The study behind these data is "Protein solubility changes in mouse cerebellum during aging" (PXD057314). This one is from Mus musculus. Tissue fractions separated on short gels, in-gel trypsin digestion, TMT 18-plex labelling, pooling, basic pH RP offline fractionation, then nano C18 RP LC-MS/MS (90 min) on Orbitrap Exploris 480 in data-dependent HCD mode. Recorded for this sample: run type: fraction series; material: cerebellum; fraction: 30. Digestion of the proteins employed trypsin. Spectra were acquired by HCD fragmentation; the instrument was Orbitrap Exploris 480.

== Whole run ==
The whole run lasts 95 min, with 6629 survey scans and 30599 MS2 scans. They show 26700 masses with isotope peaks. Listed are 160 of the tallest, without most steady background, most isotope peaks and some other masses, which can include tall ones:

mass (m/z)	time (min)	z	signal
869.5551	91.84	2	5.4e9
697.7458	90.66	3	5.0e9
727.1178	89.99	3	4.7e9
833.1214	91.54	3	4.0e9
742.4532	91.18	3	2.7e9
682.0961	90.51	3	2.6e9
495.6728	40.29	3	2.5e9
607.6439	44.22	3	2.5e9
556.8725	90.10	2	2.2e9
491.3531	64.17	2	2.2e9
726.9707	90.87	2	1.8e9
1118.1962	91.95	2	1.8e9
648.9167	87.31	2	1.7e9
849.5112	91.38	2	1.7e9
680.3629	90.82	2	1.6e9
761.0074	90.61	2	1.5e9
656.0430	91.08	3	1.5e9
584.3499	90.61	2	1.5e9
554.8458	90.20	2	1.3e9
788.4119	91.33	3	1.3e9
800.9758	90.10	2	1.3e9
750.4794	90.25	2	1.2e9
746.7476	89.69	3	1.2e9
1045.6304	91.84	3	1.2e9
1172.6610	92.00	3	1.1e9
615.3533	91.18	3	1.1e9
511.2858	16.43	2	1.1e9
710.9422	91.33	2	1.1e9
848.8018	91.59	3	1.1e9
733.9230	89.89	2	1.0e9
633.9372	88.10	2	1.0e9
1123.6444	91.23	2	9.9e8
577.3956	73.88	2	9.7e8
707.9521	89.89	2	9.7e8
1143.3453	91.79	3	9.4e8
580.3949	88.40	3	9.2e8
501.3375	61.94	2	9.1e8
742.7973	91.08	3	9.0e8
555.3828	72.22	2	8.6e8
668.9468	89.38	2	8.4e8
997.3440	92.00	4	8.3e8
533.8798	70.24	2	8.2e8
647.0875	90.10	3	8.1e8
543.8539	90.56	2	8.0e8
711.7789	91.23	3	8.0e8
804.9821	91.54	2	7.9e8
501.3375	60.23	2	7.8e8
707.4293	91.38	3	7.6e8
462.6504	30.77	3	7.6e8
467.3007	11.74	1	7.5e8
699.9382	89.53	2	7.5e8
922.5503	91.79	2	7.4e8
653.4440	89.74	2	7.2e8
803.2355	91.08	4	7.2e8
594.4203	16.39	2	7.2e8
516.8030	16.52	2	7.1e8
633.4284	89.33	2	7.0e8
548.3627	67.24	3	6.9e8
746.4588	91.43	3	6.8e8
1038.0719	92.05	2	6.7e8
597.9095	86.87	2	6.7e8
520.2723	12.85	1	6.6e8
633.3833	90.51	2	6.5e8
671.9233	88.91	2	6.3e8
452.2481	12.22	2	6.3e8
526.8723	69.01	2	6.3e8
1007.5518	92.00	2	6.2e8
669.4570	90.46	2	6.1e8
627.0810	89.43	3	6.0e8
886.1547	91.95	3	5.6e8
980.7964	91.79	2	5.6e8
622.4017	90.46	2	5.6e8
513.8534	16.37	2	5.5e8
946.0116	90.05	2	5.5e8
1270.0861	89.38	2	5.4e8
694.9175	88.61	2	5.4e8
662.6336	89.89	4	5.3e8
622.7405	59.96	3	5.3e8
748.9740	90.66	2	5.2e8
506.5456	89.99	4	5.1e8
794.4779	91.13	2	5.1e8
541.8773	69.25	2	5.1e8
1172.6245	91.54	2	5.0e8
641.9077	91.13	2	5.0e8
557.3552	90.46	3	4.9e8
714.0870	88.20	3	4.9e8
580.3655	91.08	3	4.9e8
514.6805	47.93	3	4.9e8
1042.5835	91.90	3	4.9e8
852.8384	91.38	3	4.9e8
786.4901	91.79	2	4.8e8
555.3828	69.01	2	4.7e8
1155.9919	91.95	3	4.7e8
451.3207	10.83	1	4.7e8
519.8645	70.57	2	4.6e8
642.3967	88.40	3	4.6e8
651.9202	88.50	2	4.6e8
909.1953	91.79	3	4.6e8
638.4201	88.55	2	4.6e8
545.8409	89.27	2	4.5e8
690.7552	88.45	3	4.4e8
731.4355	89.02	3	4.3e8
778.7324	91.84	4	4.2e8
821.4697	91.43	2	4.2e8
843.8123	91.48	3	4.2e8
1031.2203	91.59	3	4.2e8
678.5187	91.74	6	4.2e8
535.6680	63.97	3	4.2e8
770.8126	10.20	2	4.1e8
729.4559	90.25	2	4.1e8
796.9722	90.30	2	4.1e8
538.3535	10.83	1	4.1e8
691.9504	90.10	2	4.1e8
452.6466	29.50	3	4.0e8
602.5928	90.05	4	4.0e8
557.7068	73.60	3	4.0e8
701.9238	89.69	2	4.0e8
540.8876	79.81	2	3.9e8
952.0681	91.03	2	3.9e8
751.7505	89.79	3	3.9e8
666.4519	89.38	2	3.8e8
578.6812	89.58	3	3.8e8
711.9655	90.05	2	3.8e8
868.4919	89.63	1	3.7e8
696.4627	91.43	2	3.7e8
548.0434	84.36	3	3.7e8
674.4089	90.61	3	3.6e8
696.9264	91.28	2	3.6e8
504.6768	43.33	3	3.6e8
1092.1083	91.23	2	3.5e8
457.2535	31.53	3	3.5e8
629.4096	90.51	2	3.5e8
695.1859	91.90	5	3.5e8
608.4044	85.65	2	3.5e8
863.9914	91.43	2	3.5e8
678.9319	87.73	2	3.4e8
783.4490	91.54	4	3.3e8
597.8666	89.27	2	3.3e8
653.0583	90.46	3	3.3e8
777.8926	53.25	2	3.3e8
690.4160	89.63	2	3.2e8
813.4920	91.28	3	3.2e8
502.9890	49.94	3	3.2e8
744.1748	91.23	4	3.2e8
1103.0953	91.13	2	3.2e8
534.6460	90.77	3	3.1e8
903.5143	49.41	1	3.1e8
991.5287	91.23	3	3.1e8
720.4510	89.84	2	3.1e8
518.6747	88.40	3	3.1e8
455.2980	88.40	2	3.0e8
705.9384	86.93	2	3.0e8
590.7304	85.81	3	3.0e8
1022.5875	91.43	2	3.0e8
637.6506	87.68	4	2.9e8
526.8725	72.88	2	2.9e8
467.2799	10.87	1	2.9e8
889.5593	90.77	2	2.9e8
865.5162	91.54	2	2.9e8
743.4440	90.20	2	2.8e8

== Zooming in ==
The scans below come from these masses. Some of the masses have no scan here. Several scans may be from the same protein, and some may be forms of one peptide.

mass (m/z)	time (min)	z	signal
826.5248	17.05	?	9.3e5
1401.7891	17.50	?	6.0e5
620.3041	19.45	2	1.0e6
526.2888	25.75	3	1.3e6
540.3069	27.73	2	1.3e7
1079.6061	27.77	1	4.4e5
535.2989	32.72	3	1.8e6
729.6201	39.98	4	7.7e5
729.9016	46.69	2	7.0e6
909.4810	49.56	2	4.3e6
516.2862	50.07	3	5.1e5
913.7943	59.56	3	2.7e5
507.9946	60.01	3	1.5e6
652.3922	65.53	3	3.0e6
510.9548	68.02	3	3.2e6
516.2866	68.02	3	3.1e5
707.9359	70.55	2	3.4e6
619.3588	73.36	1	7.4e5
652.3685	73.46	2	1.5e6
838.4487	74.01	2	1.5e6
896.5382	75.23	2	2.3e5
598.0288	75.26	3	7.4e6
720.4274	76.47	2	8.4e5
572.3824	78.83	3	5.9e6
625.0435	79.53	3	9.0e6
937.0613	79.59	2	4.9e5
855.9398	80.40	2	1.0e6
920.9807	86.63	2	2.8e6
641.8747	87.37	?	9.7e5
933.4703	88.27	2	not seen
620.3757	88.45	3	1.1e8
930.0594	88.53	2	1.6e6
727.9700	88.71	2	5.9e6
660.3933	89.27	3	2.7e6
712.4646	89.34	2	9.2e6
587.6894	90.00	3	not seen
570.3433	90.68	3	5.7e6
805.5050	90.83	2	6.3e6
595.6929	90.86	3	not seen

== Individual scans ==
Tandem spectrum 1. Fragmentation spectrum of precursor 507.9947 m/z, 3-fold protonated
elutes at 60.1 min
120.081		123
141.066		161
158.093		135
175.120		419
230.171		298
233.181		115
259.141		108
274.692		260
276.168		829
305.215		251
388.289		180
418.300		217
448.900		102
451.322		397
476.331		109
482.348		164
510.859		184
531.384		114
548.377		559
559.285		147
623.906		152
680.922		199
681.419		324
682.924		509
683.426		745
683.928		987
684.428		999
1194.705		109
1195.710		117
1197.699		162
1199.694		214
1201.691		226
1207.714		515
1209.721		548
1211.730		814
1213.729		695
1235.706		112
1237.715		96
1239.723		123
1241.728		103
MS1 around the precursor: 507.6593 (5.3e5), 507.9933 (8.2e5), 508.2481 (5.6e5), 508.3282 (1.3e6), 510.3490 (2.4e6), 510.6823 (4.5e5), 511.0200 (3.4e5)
Fragment matches: 175.120 y(1); 276.168 y(2); 559.285 y(5); 418.300 b(1); 531.384 b(2); 482.348 b(3)^2; 510.859 b(4)^2; 623.906 b(6)^2; 158.093 y(1)-17; 259.141 y(2)-17; 305.215 tag ion
Shortlist:
1. [TMTpro]-LLK[TMTpro]GPETR: 99%

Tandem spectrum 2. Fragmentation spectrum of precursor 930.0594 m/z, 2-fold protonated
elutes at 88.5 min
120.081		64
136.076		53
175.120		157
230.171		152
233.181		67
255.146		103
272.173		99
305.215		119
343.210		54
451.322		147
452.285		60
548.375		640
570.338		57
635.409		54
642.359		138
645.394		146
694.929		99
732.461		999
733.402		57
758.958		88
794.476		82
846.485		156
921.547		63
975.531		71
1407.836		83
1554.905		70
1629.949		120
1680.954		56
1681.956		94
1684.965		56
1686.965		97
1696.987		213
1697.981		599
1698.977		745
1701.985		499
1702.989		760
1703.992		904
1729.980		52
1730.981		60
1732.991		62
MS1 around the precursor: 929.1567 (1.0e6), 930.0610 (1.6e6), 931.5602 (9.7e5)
Fragment matches: 175.120 y(1); 272.173 y(2); 343.210 y(3); 570.338 y(5); 733.402 y(6); 846.485 y(7); 975.531 y(8); 1407.836 y(9); 452.285 b(1); 645.394 b(5)^2; 694.929 b(6)^2; 758.958 b(7)^2; 794.476 b(8)^2; 255.146 y(2)-17; 921.547 prec-17^2; 120.081 imm. F; 136.076 imm. Y; 305.215 tag ion
Shortlist:
1. [TMTpro]-FK[TMTpro]EIYVQAPR: 99%

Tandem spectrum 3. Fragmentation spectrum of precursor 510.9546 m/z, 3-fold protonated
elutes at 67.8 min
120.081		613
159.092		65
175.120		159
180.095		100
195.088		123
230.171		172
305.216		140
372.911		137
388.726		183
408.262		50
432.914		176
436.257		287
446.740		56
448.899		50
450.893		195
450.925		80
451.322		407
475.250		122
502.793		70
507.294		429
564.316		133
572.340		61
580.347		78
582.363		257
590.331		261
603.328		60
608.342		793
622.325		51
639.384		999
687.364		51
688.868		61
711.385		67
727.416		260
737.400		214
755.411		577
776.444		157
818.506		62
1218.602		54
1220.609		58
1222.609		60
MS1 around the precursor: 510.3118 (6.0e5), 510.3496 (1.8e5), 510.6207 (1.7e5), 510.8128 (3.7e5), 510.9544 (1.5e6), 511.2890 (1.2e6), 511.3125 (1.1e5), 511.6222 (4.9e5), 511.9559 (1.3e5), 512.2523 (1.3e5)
Fragment matches: 451.322 y(1); 582.363 y(2); 639.384 y(3); 776.444 y(4); 388.726 y(4)^2; 436.257 b(1); 507.294 b(2); 608.342 b(3); 755.411 b(4); 446.740 b(5)^2; 475.250 b(6)^2; 590.331 b(3)-18; 737.400 b(4)-18; 408.262 a(1); 580.347 a(3); 727.416 a(4); 195.088 int HG; 120.081 imm. F; 305.216 tag ion
Shortlist:
1. [TMTpro]-MATFHGMK[TMTpro]: 99%

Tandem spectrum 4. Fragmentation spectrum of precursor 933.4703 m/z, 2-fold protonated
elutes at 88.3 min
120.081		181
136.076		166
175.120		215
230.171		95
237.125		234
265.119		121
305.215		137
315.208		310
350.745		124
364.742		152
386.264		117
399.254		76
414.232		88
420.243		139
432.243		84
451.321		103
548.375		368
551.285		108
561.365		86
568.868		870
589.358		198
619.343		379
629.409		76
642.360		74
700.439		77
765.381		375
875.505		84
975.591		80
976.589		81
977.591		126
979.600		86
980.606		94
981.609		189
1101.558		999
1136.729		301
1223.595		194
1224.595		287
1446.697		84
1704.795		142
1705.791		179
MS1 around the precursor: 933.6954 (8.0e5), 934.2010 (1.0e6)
Fragment matches: 175.120 y(1); 619.343 y(5); 1101.558 y(10); 1446.697 y(13); 420.243 b(1); 551.285 b(2); 765.381 b(4); 305.215 tag ion
Shortlist:
1. [TMTpro]-DMVDPVNGDTLTER: 90%

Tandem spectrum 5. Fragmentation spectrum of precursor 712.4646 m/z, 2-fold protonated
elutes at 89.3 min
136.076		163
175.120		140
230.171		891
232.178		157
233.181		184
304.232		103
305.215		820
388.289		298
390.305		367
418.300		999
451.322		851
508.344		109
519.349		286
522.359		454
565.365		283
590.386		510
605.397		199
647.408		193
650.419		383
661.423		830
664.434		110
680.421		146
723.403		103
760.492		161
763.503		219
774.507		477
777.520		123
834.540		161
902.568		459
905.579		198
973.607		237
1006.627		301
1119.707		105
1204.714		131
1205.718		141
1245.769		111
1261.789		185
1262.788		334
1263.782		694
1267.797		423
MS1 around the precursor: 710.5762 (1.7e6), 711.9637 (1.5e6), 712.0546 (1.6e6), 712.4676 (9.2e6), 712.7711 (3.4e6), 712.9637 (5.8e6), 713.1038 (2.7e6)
Fragment matches: 451.322 y(1); 522.359 y(2); 650.419 y(3); 763.503 y(4); 834.540 y(5); 905.579 y(6); 1006.627 y(7); 418.300 b(1); 519.349 b(2); 590.386 b(3); 661.423 b(4); 774.507 b(5); 902.568 b(6); 973.607 b(7); 390.305 a(1); 305.215 tag ion
Shortlist:
1. [TMTpro]-LTAALQAK[TMTpro]: 99%

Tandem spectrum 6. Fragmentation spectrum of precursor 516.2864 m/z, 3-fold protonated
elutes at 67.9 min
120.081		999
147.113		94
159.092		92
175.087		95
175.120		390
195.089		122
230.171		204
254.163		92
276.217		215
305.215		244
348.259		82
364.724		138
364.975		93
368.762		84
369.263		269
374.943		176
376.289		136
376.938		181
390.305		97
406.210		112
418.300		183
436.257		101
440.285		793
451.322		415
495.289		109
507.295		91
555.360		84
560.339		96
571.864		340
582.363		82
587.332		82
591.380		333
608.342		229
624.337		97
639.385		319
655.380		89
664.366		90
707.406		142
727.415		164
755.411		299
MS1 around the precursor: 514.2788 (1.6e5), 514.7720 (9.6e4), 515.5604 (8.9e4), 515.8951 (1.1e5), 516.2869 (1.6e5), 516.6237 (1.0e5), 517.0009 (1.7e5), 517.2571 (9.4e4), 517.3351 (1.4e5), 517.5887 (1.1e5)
Against scan 3, the neutral mass is about 16.00 Da heavier. Shared peaks include scan 3's b(1), b(2), b(3), b(4) and y(1). Shifted by that mass: scan 3's y(3) to 655.380.
Fragment matches: 451.322 y(1); 655.380 y(3); 436.257 b(1); 507.295 b(2); 608.342 b(3); 755.411 b(4); 591.380 y(3)-64; 727.415 a(4); 120.081 imm. F; 305.215 tag ion
Shortlist:
1. [TMTpro]-MATFHGM[Oxidation]K[TMTpro]: 90%

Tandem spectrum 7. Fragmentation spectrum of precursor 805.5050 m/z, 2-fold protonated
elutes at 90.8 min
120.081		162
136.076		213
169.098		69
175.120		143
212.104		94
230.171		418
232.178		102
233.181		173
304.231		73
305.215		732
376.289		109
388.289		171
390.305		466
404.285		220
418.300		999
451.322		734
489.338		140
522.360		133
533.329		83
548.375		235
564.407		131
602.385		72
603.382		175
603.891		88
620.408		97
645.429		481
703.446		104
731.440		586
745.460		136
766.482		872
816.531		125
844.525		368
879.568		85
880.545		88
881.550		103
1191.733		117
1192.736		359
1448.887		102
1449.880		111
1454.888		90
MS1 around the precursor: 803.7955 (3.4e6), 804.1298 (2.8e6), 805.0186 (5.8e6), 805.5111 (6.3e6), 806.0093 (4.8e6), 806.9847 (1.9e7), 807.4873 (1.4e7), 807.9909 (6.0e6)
Fragment matches: 451.322 y(1); 522.360 y(2); 766.482 y(4); 879.568 y(5); 418.300 b(1); 489.338 b(2); 603.382 b(3); 731.440 b(4); 844.525 b(5); 390.305 a(1); 703.446 a(4); 816.531 a(5); 120.081 imm. F; 305.215 tag ion
Shortlist:
1. [TMTpro]-LANQIPFAK[TMTpro]: 99%

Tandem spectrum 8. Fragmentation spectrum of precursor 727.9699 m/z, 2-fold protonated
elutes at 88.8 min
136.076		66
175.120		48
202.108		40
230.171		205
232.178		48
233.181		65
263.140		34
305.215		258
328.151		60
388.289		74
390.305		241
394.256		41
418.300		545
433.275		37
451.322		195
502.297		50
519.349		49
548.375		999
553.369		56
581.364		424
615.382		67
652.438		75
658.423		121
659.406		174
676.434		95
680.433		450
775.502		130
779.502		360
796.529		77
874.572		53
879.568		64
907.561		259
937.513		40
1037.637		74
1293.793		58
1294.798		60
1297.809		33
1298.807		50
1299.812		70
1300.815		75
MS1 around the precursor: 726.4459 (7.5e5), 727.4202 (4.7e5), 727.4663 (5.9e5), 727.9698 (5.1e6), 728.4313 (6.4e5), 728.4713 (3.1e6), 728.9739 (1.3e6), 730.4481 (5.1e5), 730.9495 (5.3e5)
Fragment matches: 451.322 y(1); 548.375 y(2); 676.434 y(3); 775.502 y(4); 874.572 y(5); 1037.637 y(6); 418.300 b(1); 581.364 b(2); 680.433 b(3); 779.502 b(4); 907.561 b(5); 658.423 y(3)-18; 659.406 y(3)-17; 390.305 a(1); 553.369 a(2); 652.438 a(3); 879.568 a(5); 263.140 int YV; 136.076 imm. Y; 305.215 tag ion
Shortlist:
1. [TMTpro]-IYVVQPK[TMTpro]: 99%

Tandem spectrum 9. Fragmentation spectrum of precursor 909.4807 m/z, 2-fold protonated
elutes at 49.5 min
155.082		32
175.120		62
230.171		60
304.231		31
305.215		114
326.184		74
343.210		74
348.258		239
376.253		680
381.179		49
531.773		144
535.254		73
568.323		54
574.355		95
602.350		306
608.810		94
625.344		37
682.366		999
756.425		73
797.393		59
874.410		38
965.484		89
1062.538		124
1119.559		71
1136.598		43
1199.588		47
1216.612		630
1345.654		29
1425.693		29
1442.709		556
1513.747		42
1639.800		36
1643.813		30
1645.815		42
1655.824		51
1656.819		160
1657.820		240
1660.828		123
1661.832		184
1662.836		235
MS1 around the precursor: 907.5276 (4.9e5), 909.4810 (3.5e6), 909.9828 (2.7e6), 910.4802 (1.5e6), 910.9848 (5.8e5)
Fragment matches: 175.120 y(1); 343.210 y(3); 568.323 y(6); 625.344 y(7); 682.366 y(8); 797.393 y(9); 965.484 y(11); 1062.538 y(12); 531.773 y(12)^2; 1119.559 y(13); 1216.612 y(14); 608.810 y(14)^2; 1345.654 y(15); 1442.709 y(16); 376.253 b(1); 602.350 b(3); 756.425 b(5); 1136.598 b(9); 326.184 y(3)-17; 1199.588 y(14)-17; 1425.693 y(16)-17; 348.258 a(1); 574.355 a(3); 155.082 int PG; 381.179 int PEPG; 535.254 int PGPPAD; 305.215 tag ion
Shortlist:
1. [TMTpro]-APEPGPPADGGPGAPAR: 99%

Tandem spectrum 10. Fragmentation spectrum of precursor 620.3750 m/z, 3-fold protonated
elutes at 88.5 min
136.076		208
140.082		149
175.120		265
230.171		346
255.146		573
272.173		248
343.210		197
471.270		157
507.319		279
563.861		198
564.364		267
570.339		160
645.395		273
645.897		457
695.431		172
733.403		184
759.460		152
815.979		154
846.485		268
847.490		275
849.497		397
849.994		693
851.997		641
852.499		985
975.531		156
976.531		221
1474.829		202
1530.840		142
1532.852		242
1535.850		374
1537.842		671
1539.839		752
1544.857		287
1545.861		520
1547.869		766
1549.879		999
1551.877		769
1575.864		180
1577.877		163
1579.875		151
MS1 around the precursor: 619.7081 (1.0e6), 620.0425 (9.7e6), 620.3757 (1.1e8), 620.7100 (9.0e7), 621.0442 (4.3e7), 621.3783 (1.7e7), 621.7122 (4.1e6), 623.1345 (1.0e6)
The same neutral mass as scan 2, in a different charge state and at about the same time. The peaks in common include scan 2's b(5)^2, y(1), y(2), y(3), y(5), y(6), y(7) and y(8).
Fragment matches: 175.120 y(1); 272.173 y(2); 343.210 y(3); 471.270 y(4); 570.339 y(5); 733.403 y(6); 846.485 y(7); 975.531 y(8); 507.319 b(3)^2; 563.861 b(4)^2; 645.395 b(5)^2; 255.146 y(2)-17; 136.076 imm. Y; 564.364 b(4)^2+i; 847.490 y(7)+i
Shortlist:
1. [TMTpro]-FK[TMTpro]EIYVQAPR: 99%

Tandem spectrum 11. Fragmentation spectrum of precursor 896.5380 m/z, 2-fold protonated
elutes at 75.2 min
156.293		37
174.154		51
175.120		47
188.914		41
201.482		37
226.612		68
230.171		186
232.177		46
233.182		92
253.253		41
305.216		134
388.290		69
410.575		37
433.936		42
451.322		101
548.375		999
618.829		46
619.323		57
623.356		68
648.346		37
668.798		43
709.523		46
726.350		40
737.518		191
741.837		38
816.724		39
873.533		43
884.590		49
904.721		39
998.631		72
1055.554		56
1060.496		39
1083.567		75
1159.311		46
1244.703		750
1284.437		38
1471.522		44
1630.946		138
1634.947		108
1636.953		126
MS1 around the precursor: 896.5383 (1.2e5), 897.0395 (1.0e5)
Fragment matches: 451.322 y(1); 548.375 y(2); 1055.554 y(6); 737.518 b(1); 884.590 b(2); 998.631 b(3); 1244.703 b(5); 709.523 a(1); 305.216 tag ion
Shortlist:
1. [TMTpro]-K[TMTpro]FNMDPK[TMTpro]: 90%

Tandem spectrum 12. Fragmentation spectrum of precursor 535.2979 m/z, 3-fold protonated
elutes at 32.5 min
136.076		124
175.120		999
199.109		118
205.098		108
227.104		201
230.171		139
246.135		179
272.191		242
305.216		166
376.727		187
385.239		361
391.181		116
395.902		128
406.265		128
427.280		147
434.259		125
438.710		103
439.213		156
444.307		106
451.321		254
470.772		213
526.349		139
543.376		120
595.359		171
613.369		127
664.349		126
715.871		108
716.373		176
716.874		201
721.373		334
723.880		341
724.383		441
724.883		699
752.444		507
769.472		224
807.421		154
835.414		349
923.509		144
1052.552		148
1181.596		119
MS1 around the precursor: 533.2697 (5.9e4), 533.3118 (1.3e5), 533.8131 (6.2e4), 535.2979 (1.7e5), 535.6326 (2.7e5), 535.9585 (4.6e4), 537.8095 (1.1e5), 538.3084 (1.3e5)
Fragment matches: 175.120 y(1); 444.307 y(3); 543.376 y(4); 272.191 y(4)^2; 769.472 y(6); 385.239 y(6)^2; 470.772 y(8)^2; 406.265 b(1); 664.349 b(3); 721.373 b(4); 835.414 b(5); 427.280 y(3)-17; 526.349 y(4)-17; 752.444 y(6)-17; 376.727 y(6)-17^2; 923.509 y(8)-17; 1052.552 y(9)-17; 1181.596 y(10)-17; 807.421 a(5); 199.109 int PE-28; 227.104 int PE; 595.359 int PEVLR; 305.216 tag ion
Shortlist:
1. [TMTpro]-TEEGNPEVLRR: 99%

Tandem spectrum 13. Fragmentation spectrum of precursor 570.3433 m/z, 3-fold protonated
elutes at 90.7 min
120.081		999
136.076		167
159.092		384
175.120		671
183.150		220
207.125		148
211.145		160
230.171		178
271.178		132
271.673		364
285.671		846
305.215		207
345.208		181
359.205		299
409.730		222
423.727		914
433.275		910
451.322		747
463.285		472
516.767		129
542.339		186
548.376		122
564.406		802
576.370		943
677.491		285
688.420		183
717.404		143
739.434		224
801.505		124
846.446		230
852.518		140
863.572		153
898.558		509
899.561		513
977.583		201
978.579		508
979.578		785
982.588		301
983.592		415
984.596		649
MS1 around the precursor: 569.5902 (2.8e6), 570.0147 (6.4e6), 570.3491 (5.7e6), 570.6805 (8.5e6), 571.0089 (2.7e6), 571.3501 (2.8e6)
Fragment matches: 451.322 y(1); 564.406 y(2); 677.491 y(3); 863.572 y(4); 433.275 b(1); 285.671 b(2)^2; 717.404 b(3); 359.205 b(3)^2; 846.446 b(4); 423.727 b(4)^2; 516.767 b(5)^2; 542.339 a(2); 120.081 imm. F; 159.092 imm. W; 305.215 tag ion
Shortlist:
1. [TMTpro]-QHFEWLLK[TMTpro]: 99%

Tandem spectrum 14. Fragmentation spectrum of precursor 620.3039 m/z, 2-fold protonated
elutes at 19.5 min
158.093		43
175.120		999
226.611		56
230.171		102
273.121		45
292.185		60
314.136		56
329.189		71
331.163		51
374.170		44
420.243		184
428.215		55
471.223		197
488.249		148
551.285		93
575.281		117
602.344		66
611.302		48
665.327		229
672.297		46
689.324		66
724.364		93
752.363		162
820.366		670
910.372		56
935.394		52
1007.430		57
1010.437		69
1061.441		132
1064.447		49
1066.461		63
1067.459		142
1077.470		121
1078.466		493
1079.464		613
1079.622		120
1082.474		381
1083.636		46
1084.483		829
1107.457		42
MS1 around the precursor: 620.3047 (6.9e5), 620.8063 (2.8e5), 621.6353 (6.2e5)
Fragment matches: 175.120 y(1); 488.249 y(4); 575.281 y(5); 689.324 y(6); 820.366 y(7); 420.243 b(1); 551.285 b(2); 665.327 b(3); 752.363 b(4); 158.093 y(1)-17; 273.121 y(2)-17; 374.170 y(3)-17; 471.223 y(4)-17; 672.297 y(6)-17; 724.364 a(4); 611.302 prec-18^2; 314.136 int PTD
Shortlist:
1. [TMTpro]-DMNSPTDR: 99%

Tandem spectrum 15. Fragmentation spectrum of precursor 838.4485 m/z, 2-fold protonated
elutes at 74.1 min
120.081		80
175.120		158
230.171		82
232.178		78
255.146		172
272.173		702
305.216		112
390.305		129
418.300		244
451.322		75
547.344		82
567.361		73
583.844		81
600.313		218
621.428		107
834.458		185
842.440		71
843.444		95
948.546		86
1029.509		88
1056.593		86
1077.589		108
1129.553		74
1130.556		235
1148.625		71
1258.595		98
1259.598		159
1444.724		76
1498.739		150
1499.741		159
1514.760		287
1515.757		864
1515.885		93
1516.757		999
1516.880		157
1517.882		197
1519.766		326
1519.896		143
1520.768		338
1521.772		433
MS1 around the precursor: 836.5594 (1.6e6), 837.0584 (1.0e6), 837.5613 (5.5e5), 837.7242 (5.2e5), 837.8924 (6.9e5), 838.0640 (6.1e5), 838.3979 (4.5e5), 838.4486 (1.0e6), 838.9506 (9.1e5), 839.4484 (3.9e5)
Fragment matches: 175.120 y(1); 272.173 y(2); 600.313 y(5); 842.440 y(7); 1129.553 y(10); 1258.595 y(11); 418.300 b(1); 547.344 b(2); 834.458 b(5); 255.146 y(2)-17; 390.305 a(1); 305.216 tag ion
Shortlist:
1. [TMTpro]-LETGELEAQEPR: 99%

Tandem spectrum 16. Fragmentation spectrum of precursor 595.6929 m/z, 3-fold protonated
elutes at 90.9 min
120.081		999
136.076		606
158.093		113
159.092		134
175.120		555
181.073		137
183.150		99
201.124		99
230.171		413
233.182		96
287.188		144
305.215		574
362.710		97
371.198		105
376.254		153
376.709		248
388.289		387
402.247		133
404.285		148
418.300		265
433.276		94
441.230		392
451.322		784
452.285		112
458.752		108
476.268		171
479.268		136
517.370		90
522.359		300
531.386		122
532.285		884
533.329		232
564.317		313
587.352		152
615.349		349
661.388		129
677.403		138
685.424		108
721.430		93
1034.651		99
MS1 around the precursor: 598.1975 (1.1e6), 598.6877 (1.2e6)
Fragment matches: 451.322 y(1); 522.359 y(2); 452.285 b(1); 615.349 b(2); 376.709 b(3)^2; 441.230 b(4)^2; 587.352 a(2); 120.081 imm. F; 136.076 imm. Y; 305.215 tag ion
Shortlist:
1. [TMTpro]-FYHELVGLAK[TMTpro]: 99%

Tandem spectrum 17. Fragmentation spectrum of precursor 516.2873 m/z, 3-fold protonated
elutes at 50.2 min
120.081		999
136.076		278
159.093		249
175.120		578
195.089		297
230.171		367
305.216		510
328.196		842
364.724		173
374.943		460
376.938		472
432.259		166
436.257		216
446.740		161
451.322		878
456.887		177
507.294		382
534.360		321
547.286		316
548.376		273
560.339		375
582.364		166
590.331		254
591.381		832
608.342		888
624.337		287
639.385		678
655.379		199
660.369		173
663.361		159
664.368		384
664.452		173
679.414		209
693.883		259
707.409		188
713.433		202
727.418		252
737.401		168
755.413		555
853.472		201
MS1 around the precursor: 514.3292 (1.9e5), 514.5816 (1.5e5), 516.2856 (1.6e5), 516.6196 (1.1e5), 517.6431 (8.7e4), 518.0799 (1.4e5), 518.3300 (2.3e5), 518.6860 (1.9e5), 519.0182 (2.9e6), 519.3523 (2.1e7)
The same precursor as scan 6, but 18 min earlier. Shared peaks include that scan's b(1), b(2), b(3), b(4), y(1) and y(3).
Fragment matches: 451.322 y(1); 655.379 y(3); 328.196 y(3)^2; 436.257 b(1); 507.294 b(2); 608.342 b(3); 755.413 b(4); 446.740 b(5)^2; 534.360 y(2)-64; 591.381 y(3)-64; 590.331 b(3)-18; 737.401 b(4)-18; 727.418 a(4); 120.081 imm. F; 305.216 tag ion
Shortlist:
1. [TMTpro]-MATFHGM[Oxidation]K[TMTpro]: 98%

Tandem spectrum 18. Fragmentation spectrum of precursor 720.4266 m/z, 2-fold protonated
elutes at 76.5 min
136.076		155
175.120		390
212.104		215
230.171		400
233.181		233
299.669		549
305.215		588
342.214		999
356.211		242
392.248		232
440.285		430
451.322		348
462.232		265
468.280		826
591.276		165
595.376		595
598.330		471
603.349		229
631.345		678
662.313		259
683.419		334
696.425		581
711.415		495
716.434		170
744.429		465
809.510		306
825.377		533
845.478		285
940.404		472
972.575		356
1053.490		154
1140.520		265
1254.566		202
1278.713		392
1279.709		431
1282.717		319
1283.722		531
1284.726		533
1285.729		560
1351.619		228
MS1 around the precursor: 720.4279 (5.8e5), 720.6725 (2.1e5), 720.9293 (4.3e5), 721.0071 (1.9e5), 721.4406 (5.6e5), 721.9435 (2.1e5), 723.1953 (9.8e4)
Fragment matches: 451.322 y(1); 595.376 y(3); 696.425 y(4); 809.510 y(5); 972.575 y(6); 468.280 b(1); 631.345 b(2); 744.429 b(3); 845.478 b(4); 440.285 a(1); 603.349 a(2); 716.434 a(3); 711.415 prec-18^2; 136.076 imm. Y; 305.215 tag ion
Shortlist:
1. [TMTpro]-YYLTGSK[TMTpro]: 99%

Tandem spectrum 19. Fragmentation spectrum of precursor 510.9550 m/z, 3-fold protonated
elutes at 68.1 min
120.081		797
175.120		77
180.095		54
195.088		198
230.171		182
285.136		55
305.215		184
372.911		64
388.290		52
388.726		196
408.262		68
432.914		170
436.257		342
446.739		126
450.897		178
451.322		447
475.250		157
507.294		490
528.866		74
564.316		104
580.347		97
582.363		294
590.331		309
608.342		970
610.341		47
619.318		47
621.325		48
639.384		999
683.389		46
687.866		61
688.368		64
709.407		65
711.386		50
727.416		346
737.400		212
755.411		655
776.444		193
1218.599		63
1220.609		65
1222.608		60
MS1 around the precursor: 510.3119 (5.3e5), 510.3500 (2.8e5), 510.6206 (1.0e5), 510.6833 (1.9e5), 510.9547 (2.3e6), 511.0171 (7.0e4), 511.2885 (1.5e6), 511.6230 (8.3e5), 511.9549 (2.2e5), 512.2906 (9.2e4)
The same precursor as scan 3 and at about the same time. Shared peaks include that scan's b(4), b(5)^2, b(6)^2, y(1), y(2), y(3), y(4) and y(4)^2.
Fragment matches: 451.322 y(1); 582.363 y(2); 639.384 y(3); 776.444 y(4); 388.726 y(4)^2; 436.257 b(1); 507.294 b(2); 608.342 b(3); 755.411 b(4); 446.739 b(5)^2; 475.250 b(6)^2; 590.331 b(3)-18; 737.400 b(4)-18; 408.262 a(1); 580.347 a(3); 727.416 a(4); 195.088 int HG; 285.136 int FH; 120.081 imm. F; 305.215 tag ion
Shortlist:
1. [TMTpro]-MATFHGMK[TMTpro]: 99%

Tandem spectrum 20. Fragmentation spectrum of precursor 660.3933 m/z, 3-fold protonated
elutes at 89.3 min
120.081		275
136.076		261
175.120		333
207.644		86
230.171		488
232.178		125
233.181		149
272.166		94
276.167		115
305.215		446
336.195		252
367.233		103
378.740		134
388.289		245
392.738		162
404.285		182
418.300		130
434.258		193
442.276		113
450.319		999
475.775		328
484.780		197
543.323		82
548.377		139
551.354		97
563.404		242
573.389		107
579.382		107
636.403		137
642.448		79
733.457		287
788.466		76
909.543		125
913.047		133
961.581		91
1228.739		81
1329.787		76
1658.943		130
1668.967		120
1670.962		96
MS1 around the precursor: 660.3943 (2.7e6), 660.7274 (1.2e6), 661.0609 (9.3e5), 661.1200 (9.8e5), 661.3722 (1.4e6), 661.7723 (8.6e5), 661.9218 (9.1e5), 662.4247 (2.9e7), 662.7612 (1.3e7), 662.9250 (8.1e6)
Fragment matches: 579.382 y(2); 636.403 y(3); 733.457 y(4); 367.233 y(4)^2; 543.323 b(2); 272.166 b(2)^2; 336.195 b(4)^2; 392.738 b(5)^2; 434.258 b(6)-18^2; 484.780 b(7)-18^2; 120.081 imm. F; 305.215 tag ion
Shortlist:
1. [TMTpro]-THAGLTTLFPGQK[TMTpro]: 95%

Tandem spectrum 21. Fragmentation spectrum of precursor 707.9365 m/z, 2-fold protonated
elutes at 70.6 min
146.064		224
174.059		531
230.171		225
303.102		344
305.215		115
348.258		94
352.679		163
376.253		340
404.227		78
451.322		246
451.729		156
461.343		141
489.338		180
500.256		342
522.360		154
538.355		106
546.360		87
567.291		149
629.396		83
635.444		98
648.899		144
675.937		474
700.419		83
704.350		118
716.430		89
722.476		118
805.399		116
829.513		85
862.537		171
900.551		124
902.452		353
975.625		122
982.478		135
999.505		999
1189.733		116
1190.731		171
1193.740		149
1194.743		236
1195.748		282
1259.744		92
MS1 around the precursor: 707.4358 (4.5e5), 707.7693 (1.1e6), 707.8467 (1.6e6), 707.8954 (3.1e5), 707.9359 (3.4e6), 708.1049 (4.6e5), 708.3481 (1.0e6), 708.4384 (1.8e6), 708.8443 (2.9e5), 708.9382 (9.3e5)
Fragment matches: 451.322 y(1); 522.360 y(2); 635.444 y(3); 722.476 y(4); 376.253 b(1); 489.338 b(2); 546.360 b(3); 862.537 y(6)-64; 975.625 y(7)-64; 629.396 b(4)-64; 716.430 b(5)-64; 829.513 b(6)-64; 900.551 b(7)-64; 348.258 a(1); 461.343 a(2); 675.937 prec-64^2; 305.215 tag ion
Shortlist:
1. [TMTpro]-AIGM[Oxidation]SLAK[TMTpro]: 99%

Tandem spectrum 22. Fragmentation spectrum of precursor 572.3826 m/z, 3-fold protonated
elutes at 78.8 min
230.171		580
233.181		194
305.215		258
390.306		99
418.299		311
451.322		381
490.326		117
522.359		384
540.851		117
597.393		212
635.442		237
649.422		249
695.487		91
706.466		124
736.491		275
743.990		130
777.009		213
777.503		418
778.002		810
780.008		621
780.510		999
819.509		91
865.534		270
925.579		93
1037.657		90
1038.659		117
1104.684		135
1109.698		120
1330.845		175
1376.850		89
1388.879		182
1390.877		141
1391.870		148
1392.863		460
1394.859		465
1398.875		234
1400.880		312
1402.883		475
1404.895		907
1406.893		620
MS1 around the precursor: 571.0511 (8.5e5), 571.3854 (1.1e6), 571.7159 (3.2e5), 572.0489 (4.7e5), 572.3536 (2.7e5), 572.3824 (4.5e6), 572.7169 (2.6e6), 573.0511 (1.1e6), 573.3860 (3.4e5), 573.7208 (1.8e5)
Fragment matches: 451.322 y(1); 522.359 y(2); 635.442 y(3); 736.491 y(4); 865.534 y(5); 649.422 y(6)^2; 418.299 b(1); 490.326 b(3)^2; 540.851 b(4)^2; 597.393 b(5)^2; 390.306 a(1); 305.215 tag ion
Shortlist:
1. [TMTpro]-LK[TMTpro]ETLAK[TMTpro]: 95%
2. [TMTpro]-LEK[TMTpro]TLAK[TMTpro]: 5%

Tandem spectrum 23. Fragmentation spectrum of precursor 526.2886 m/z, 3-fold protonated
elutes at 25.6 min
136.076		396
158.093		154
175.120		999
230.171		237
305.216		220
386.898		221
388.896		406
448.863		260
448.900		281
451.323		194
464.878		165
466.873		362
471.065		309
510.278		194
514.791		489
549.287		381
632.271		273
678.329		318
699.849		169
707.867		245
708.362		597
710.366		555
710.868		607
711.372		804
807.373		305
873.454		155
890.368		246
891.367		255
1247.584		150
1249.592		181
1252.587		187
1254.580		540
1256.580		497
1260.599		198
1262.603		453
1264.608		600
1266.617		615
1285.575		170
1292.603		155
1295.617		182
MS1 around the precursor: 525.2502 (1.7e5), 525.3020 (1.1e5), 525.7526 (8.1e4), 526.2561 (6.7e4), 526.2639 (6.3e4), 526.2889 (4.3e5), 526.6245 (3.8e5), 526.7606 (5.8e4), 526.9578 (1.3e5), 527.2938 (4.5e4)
Fragment matches: 175.120 y(1); 514.791 y(5)^2; 549.287 b(2); 678.329 b(3); 807.373 b(4); 158.093 y(1)-17; 136.076 imm. Y; 305.216 tag ion
Shortlist:
1. [TMTpro]-EDEEYK[TMTpro]R: 95%

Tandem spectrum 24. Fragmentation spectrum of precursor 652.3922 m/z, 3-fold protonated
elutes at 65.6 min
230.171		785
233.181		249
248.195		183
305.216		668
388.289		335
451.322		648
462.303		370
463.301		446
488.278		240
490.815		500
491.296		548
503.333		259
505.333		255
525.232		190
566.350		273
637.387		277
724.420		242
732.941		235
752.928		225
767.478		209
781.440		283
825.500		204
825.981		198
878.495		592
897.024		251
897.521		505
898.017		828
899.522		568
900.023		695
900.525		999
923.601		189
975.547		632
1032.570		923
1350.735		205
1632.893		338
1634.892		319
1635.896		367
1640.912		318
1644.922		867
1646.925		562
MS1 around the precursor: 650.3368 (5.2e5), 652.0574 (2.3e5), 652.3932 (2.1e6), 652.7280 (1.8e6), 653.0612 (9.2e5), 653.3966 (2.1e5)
Fragment matches: 451.322 y(1); 566.350 y(2); 637.387 y(3); 724.420 y(4); 781.440 y(5); 878.495 y(6); 975.547 y(7); 488.278 y(7)^2; 1032.570 y(8); 732.941 y(9)^2; 491.296 b(1); 923.601 b(2); 462.303 b(2)^2; 490.815 b(3)^2; 752.928 b(9)^2; 463.301 a(1); 525.232 int PPGSAD; 305.216 tag ion
Shortlist:
1. [TMTpro]-WK[TMTpro]GPPGSADK[TMTpro]: 99%

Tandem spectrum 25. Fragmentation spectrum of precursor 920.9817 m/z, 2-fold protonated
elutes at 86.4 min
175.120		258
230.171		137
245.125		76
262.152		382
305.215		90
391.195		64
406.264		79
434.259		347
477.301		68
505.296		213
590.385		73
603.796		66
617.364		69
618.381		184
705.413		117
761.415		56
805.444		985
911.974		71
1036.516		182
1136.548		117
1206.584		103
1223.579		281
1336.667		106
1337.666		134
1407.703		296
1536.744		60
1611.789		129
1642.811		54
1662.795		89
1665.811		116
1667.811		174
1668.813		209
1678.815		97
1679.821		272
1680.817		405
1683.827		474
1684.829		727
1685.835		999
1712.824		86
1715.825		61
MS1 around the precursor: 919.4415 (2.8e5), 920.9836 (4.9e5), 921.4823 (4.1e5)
Fragment matches: 175.120 y(1); 262.152 y(2); 391.195 y(3); 617.364 y(5); 805.444 y(7); 1136.548 y(10); 1223.579 y(11); 1336.667 y(12); 1407.703 y(13); 434.259 b(1); 505.296 b(2); 618.381 b(3); 705.413 b(4); 1036.516 b(7); 245.125 y(2)-17; 1206.584 b(9)-18; 406.264 a(1); 477.301 a(2); 590.385 a(3); 911.974 prec-18^2; 305.215 tag ion; 1337.666 y(12)+i
Shortlist:
1. [TMTpro]-EALSSEDSTLLESR: 99%

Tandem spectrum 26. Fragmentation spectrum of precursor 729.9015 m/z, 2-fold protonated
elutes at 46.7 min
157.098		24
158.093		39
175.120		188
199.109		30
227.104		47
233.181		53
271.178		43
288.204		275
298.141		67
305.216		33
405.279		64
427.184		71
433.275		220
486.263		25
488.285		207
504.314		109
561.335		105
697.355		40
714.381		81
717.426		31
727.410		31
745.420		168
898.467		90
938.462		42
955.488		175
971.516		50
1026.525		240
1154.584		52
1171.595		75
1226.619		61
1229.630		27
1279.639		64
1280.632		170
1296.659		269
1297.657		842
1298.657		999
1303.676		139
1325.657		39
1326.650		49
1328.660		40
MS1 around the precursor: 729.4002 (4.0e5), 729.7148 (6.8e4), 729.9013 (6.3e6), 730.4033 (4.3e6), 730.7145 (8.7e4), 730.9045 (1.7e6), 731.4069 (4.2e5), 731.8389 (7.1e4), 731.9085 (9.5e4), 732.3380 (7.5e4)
Fragment matches: 175.120 y(1); 288.204 y(2); 488.285 y(4); 714.381 y(6); 898.467 y(8); 955.488 y(9); 1026.525 y(10); 433.275 b(1); 504.314 b(2); 561.335 b(3); 745.420 b(5); 971.516 b(7); 1171.595 b(9); 158.093 y(1)-17; 271.178 y(2)-17; 697.355 y(6)-17; 938.462 y(9)-17; 727.410 b(5)-18; 405.279 a(1); 717.426 a(5); 199.109 int PE-28; 227.104 int PE; 298.141 int PEA; 427.184 int PEAE; 305.216 tag ion
Shortlist:
1. [TMTpro]-QAGPSPEAELR: 99%

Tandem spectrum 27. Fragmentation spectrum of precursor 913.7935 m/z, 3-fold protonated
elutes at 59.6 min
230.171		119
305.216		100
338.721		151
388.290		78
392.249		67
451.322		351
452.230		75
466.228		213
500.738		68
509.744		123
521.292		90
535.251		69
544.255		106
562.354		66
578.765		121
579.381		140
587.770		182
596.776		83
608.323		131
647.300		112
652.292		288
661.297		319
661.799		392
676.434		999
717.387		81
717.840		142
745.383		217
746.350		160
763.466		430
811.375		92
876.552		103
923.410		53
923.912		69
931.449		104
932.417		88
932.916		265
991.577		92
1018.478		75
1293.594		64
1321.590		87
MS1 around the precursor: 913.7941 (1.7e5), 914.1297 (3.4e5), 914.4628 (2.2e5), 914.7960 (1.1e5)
Fragment matches: 451.322 y(1); 579.381 y(2); 676.434 y(3); 338.721 y(3)^2; 763.466 y(4); 876.552 y(5); 991.577 y(6); 392.249 b(1); 521.292 b(2); 608.323 b(3); 745.383 b(4); 931.449 b(6); 466.228 b(6)^2; 1018.478 b(7); 509.744 b(7)^2; 596.776 b(9)^2; 1321.590 b(10); 661.297 b(10)^2; 717.840 b(11)^2; 746.350 b(12)^2; 932.417 b(15)^2; 562.354 y(2)-17; 500.738 b(7)-18^2; 544.255 b(8)-18^2; 587.770 b(9)-18^2; 652.292 b(10)-18^2; 923.410 b(15)-18^2; 717.387 a(4); 1293.594 a(10); 305.216 tag ion; 661.799 b(10)^2+i; 923.912 b(15)-18^2+i
Shortlist:
1. [TMTpro]-SESHGESSSELGEQDLSPQK[TMTpro]: 99%

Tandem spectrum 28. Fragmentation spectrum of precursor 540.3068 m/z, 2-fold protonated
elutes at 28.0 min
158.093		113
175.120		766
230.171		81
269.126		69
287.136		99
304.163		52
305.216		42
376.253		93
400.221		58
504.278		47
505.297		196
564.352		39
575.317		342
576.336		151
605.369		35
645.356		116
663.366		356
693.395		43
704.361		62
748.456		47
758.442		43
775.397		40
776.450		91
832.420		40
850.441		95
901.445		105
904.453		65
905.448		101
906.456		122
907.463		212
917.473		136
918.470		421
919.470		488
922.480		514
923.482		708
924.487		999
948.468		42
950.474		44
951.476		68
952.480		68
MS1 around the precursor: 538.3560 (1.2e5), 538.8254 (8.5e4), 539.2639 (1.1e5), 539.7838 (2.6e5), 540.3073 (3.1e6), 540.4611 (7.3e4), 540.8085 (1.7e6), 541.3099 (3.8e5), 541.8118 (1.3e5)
Fragment matches: 175.120 y(1); 304.163 y(2); 504.278 y(4); 575.317 y(5); 704.361 y(6); 376.253 b(1); 505.297 b(2); 576.336 b(3); 663.366 b(4); 776.450 b(5); 158.093 y(1)-17; 287.136 y(2)-17; 400.221 y(3)-17; 645.356 b(4)-18; 758.442 b(5)-18; 748.456 a(5); 305.216 tag ion
Shortlist:
1. [TMTpro]-AEASLER: 99%

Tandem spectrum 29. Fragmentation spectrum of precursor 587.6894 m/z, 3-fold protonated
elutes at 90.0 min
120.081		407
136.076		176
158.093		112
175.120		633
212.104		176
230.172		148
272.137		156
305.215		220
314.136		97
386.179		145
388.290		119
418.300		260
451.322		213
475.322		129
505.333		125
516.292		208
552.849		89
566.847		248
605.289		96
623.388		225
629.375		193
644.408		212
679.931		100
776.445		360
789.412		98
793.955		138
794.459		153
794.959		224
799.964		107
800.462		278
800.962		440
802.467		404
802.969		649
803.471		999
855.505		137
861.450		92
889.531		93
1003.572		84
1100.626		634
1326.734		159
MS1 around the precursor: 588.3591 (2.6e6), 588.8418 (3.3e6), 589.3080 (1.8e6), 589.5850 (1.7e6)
Fragment matches: 175.120 y(1); 516.292 y(4); 629.375 y(5); 776.445 y(6); 889.531 y(7); 1003.572 y(8); 1100.626 y(9); 418.300 b(1); 505.333 b(2); 566.847 b(7)^2; 623.388 b(8)^2; 679.931 b(9)^2; 158.093 y(1)-17; 272.137 y(2)-17; 386.179 y(3)-17; 1326.734 y(11)-17; 644.408 b(3)-17; 855.505 b(5)-17; 212.104 int PN; 120.081 imm. F; 305.215 tag ion
Shortlist:
1. [TMTpro]-LSRPNIFILNNR: 99%

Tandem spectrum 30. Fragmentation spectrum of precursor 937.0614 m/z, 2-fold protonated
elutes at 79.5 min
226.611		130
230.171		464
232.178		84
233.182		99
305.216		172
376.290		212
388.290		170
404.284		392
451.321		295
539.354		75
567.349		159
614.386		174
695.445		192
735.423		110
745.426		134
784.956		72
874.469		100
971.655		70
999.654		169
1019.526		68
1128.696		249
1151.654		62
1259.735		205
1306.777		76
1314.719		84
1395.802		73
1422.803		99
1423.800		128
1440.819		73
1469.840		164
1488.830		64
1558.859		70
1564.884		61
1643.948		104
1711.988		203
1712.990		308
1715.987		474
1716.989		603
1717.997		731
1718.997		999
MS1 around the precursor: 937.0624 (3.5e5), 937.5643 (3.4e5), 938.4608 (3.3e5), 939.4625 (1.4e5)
Fragment matches: 451.321 y(1); 614.386 y(2); 745.426 y(3); 874.469 y(4); 1306.777 y(5); 1469.840 y(6); 735.423 y(6)^2; 404.284 b(1); 567.349 b(2); 999.654 b(3); 1128.696 b(4); 1259.735 b(5); 1422.803 b(6); 376.290 a(1); 539.354 a(2); 971.655 a(3); 305.216 tag ion; 1423.800 b(6)+i
Shortlist:
1. [TMTpro]-VYK[TMTpro]EMYK[TMTpro]: 99%

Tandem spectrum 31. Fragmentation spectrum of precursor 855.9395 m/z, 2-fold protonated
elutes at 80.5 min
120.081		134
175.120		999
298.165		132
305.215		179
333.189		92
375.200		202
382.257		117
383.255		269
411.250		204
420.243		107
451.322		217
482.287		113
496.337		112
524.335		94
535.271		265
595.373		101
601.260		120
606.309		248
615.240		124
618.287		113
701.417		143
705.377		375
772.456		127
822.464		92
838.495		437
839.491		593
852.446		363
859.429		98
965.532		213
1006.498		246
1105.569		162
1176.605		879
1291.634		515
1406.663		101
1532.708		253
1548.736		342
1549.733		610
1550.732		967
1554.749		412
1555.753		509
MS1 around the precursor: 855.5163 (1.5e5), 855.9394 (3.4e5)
Fragment matches: 175.120 y(1); 375.200 y(3); 618.287 y(5); 859.429 y(7); 1006.498 y(8); 1105.569 y(9); 1176.605 y(10); 1291.634 y(11); 420.243 b(1); 535.271 b(2); 606.309 b(3); 705.377 b(4); 852.446 b(5); 965.532 b(6); 601.260 y(5)-17; 120.081 imm. F; 305.215 tag ion
Shortlist:
1. [TMTpro]-DDAVFLQNEAER: 99%

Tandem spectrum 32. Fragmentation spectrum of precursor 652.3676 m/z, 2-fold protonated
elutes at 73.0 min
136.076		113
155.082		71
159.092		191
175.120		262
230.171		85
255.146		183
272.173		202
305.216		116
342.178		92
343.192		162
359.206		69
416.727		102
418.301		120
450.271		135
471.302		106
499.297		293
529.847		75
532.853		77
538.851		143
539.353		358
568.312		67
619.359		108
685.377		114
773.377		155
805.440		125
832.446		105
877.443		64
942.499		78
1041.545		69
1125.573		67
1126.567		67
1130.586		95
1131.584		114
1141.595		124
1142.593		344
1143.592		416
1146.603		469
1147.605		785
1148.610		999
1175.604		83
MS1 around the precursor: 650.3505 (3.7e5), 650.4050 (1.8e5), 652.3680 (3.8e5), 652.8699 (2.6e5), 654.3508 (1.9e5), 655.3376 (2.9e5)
Fragment matches: 175.120 y(1); 272.173 y(2); 359.206 y(3); 619.359 y(5); 805.440 y(6); 942.499 y(7); 499.297 b(2); 685.377 b(3); 832.446 b(4); 416.727 b(4)^2; 255.146 y(2)-17; 342.178 y(3)-17; 471.302 a(2); 159.092 imm. W; 305.216 tag ion
Shortlist:
1. [TMTpro]-GHWFLSPR: 99%

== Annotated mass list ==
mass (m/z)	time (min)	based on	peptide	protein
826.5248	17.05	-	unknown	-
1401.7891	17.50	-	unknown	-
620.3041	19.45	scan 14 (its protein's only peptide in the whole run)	[TMTpro]-DMNSPTDR	Srgap1 (rests on one peptide)
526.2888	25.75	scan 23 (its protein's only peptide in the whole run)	[TMTpro]-EDEEYK[TMTpro]R	Acat1 (rests on one peptide)
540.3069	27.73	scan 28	[TMTpro]-AEASLER	Sae1
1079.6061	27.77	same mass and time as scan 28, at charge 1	[TMTpro]-AEASLER	Sae1
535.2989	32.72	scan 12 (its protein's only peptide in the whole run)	[TMTpro]-TEEGNPEVLRR	Sos1 (rests on one peptide)
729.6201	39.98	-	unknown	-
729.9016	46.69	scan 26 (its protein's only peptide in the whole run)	[TMTpro]-QAGPSPEAELR	Rrs1 (rests on one peptide)
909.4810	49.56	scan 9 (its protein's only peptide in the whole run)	[TMTpro]-APEPGPPADGGPGAPAR	Snx18 (rests on one peptide)
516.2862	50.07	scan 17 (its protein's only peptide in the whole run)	[TMTpro]-MATFHGM[Oxidation]K[TMTpro]	Chka (rests on one peptide)
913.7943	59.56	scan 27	[TMTpro]-SESHGESSSELGEQDLSPQK[TMTpro]	Nacad
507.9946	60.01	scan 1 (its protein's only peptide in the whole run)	[TMTpro]-LLK[TMTpro]GPETR	Nfkb2 (rests on one peptide)
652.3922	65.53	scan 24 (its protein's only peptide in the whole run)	[TMTpro]-WK[TMTpro]GPPGSADK[TMTpro]	Mtrex (rests on one peptide)
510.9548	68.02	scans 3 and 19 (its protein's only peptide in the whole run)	[TMTpro]-MATFHGMK[TMTpro]	Chka (rests on one peptide)
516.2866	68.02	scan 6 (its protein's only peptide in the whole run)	[TMTpro]-MATFHGM[Oxidation]K[TMTpro]	Chka (rests on one peptide)
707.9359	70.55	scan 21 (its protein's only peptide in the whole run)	[TMTpro]-AIGM[Oxidation]SLAK[TMTpro]	Auh (rests on one peptide)
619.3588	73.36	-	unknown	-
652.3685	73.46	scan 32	[TMTpro]-GHWFLSPR	Phyhipl (or a close relative)
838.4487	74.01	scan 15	[TMTpro]-LETGELEAQEPR	Crocc
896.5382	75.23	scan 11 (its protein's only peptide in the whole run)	[TMTpro]-K[TMTpro]FNMDPK[TMTpro]	Cyth1 (or a close relative) (rests on one peptide)
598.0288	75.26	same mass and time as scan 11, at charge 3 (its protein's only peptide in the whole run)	[TMTpro]-K[TMTpro]FNMDPK[TMTpro]	Cyth1 (or a close relative) (rests on one peptide)
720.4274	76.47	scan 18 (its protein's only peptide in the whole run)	[TMTpro]-YYLTGSK[TMTpro]	Cdh19 (rests on one peptide)
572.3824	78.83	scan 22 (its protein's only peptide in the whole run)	[TMTpro]-LK[TMTpro]ETLAK[TMTpro]	Fam98a (rests on one peptide)
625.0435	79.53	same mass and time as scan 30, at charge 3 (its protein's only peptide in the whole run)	[TMTpro]-VYK[TMTpro]EMYK[TMTpro]	Anxa2 (rests on one peptide)
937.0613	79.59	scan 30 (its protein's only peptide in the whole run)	[TMTpro]-VYK[TMTpro]EMYK[TMTpro]	Anxa2 (rests on one peptide)
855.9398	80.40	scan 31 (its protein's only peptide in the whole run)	[TMTpro]-DDAVFLQNEAER	Epb42 (rests on one peptide)
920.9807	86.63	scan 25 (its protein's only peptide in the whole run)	[TMTpro]-EALSSEDSTLLESR	Pikfyve (rests on one peptide)
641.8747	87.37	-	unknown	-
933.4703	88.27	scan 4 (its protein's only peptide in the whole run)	[TMTpro]-DMVDPVNGDTLTER	Nosip (rests on one peptide)
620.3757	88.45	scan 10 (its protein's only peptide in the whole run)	[TMTpro]-FK[TMTpro]EIYVQAPR	Lgi2 (rests on one peptide)
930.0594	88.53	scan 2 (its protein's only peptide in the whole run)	[TMTpro]-FK[TMTpro]EIYVQAPR	Lgi2 (rests on one peptide)
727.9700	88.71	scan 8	[TMTpro]-IYVVQPK[TMTpro]	Spag9
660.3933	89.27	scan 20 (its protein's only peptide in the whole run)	[TMTpro]-THAGLTTLFPGQK[TMTpro]	Rexo1 (rests on one peptide)
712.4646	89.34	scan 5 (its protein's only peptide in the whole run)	[TMTpro]-LTAALQAK[TMTpro]	Ski (rests on one peptide)
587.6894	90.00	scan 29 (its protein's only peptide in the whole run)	[TMTpro]-LSRPNIFILNNR	Mfn2 (rests on one peptide)
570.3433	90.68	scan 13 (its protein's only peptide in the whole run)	[TMTpro]-QHFEWLLK[TMTpro]	Prep (rests on one peptide)
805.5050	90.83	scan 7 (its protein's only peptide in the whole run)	[TMTpro]-LANQIPFAK[TMTpro]	Armc10 (rests on one peptide)
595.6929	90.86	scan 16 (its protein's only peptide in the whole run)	[TMTpro]-FYHELVGLAK[TMTpro]	Arhgap45 (rests on one peptide)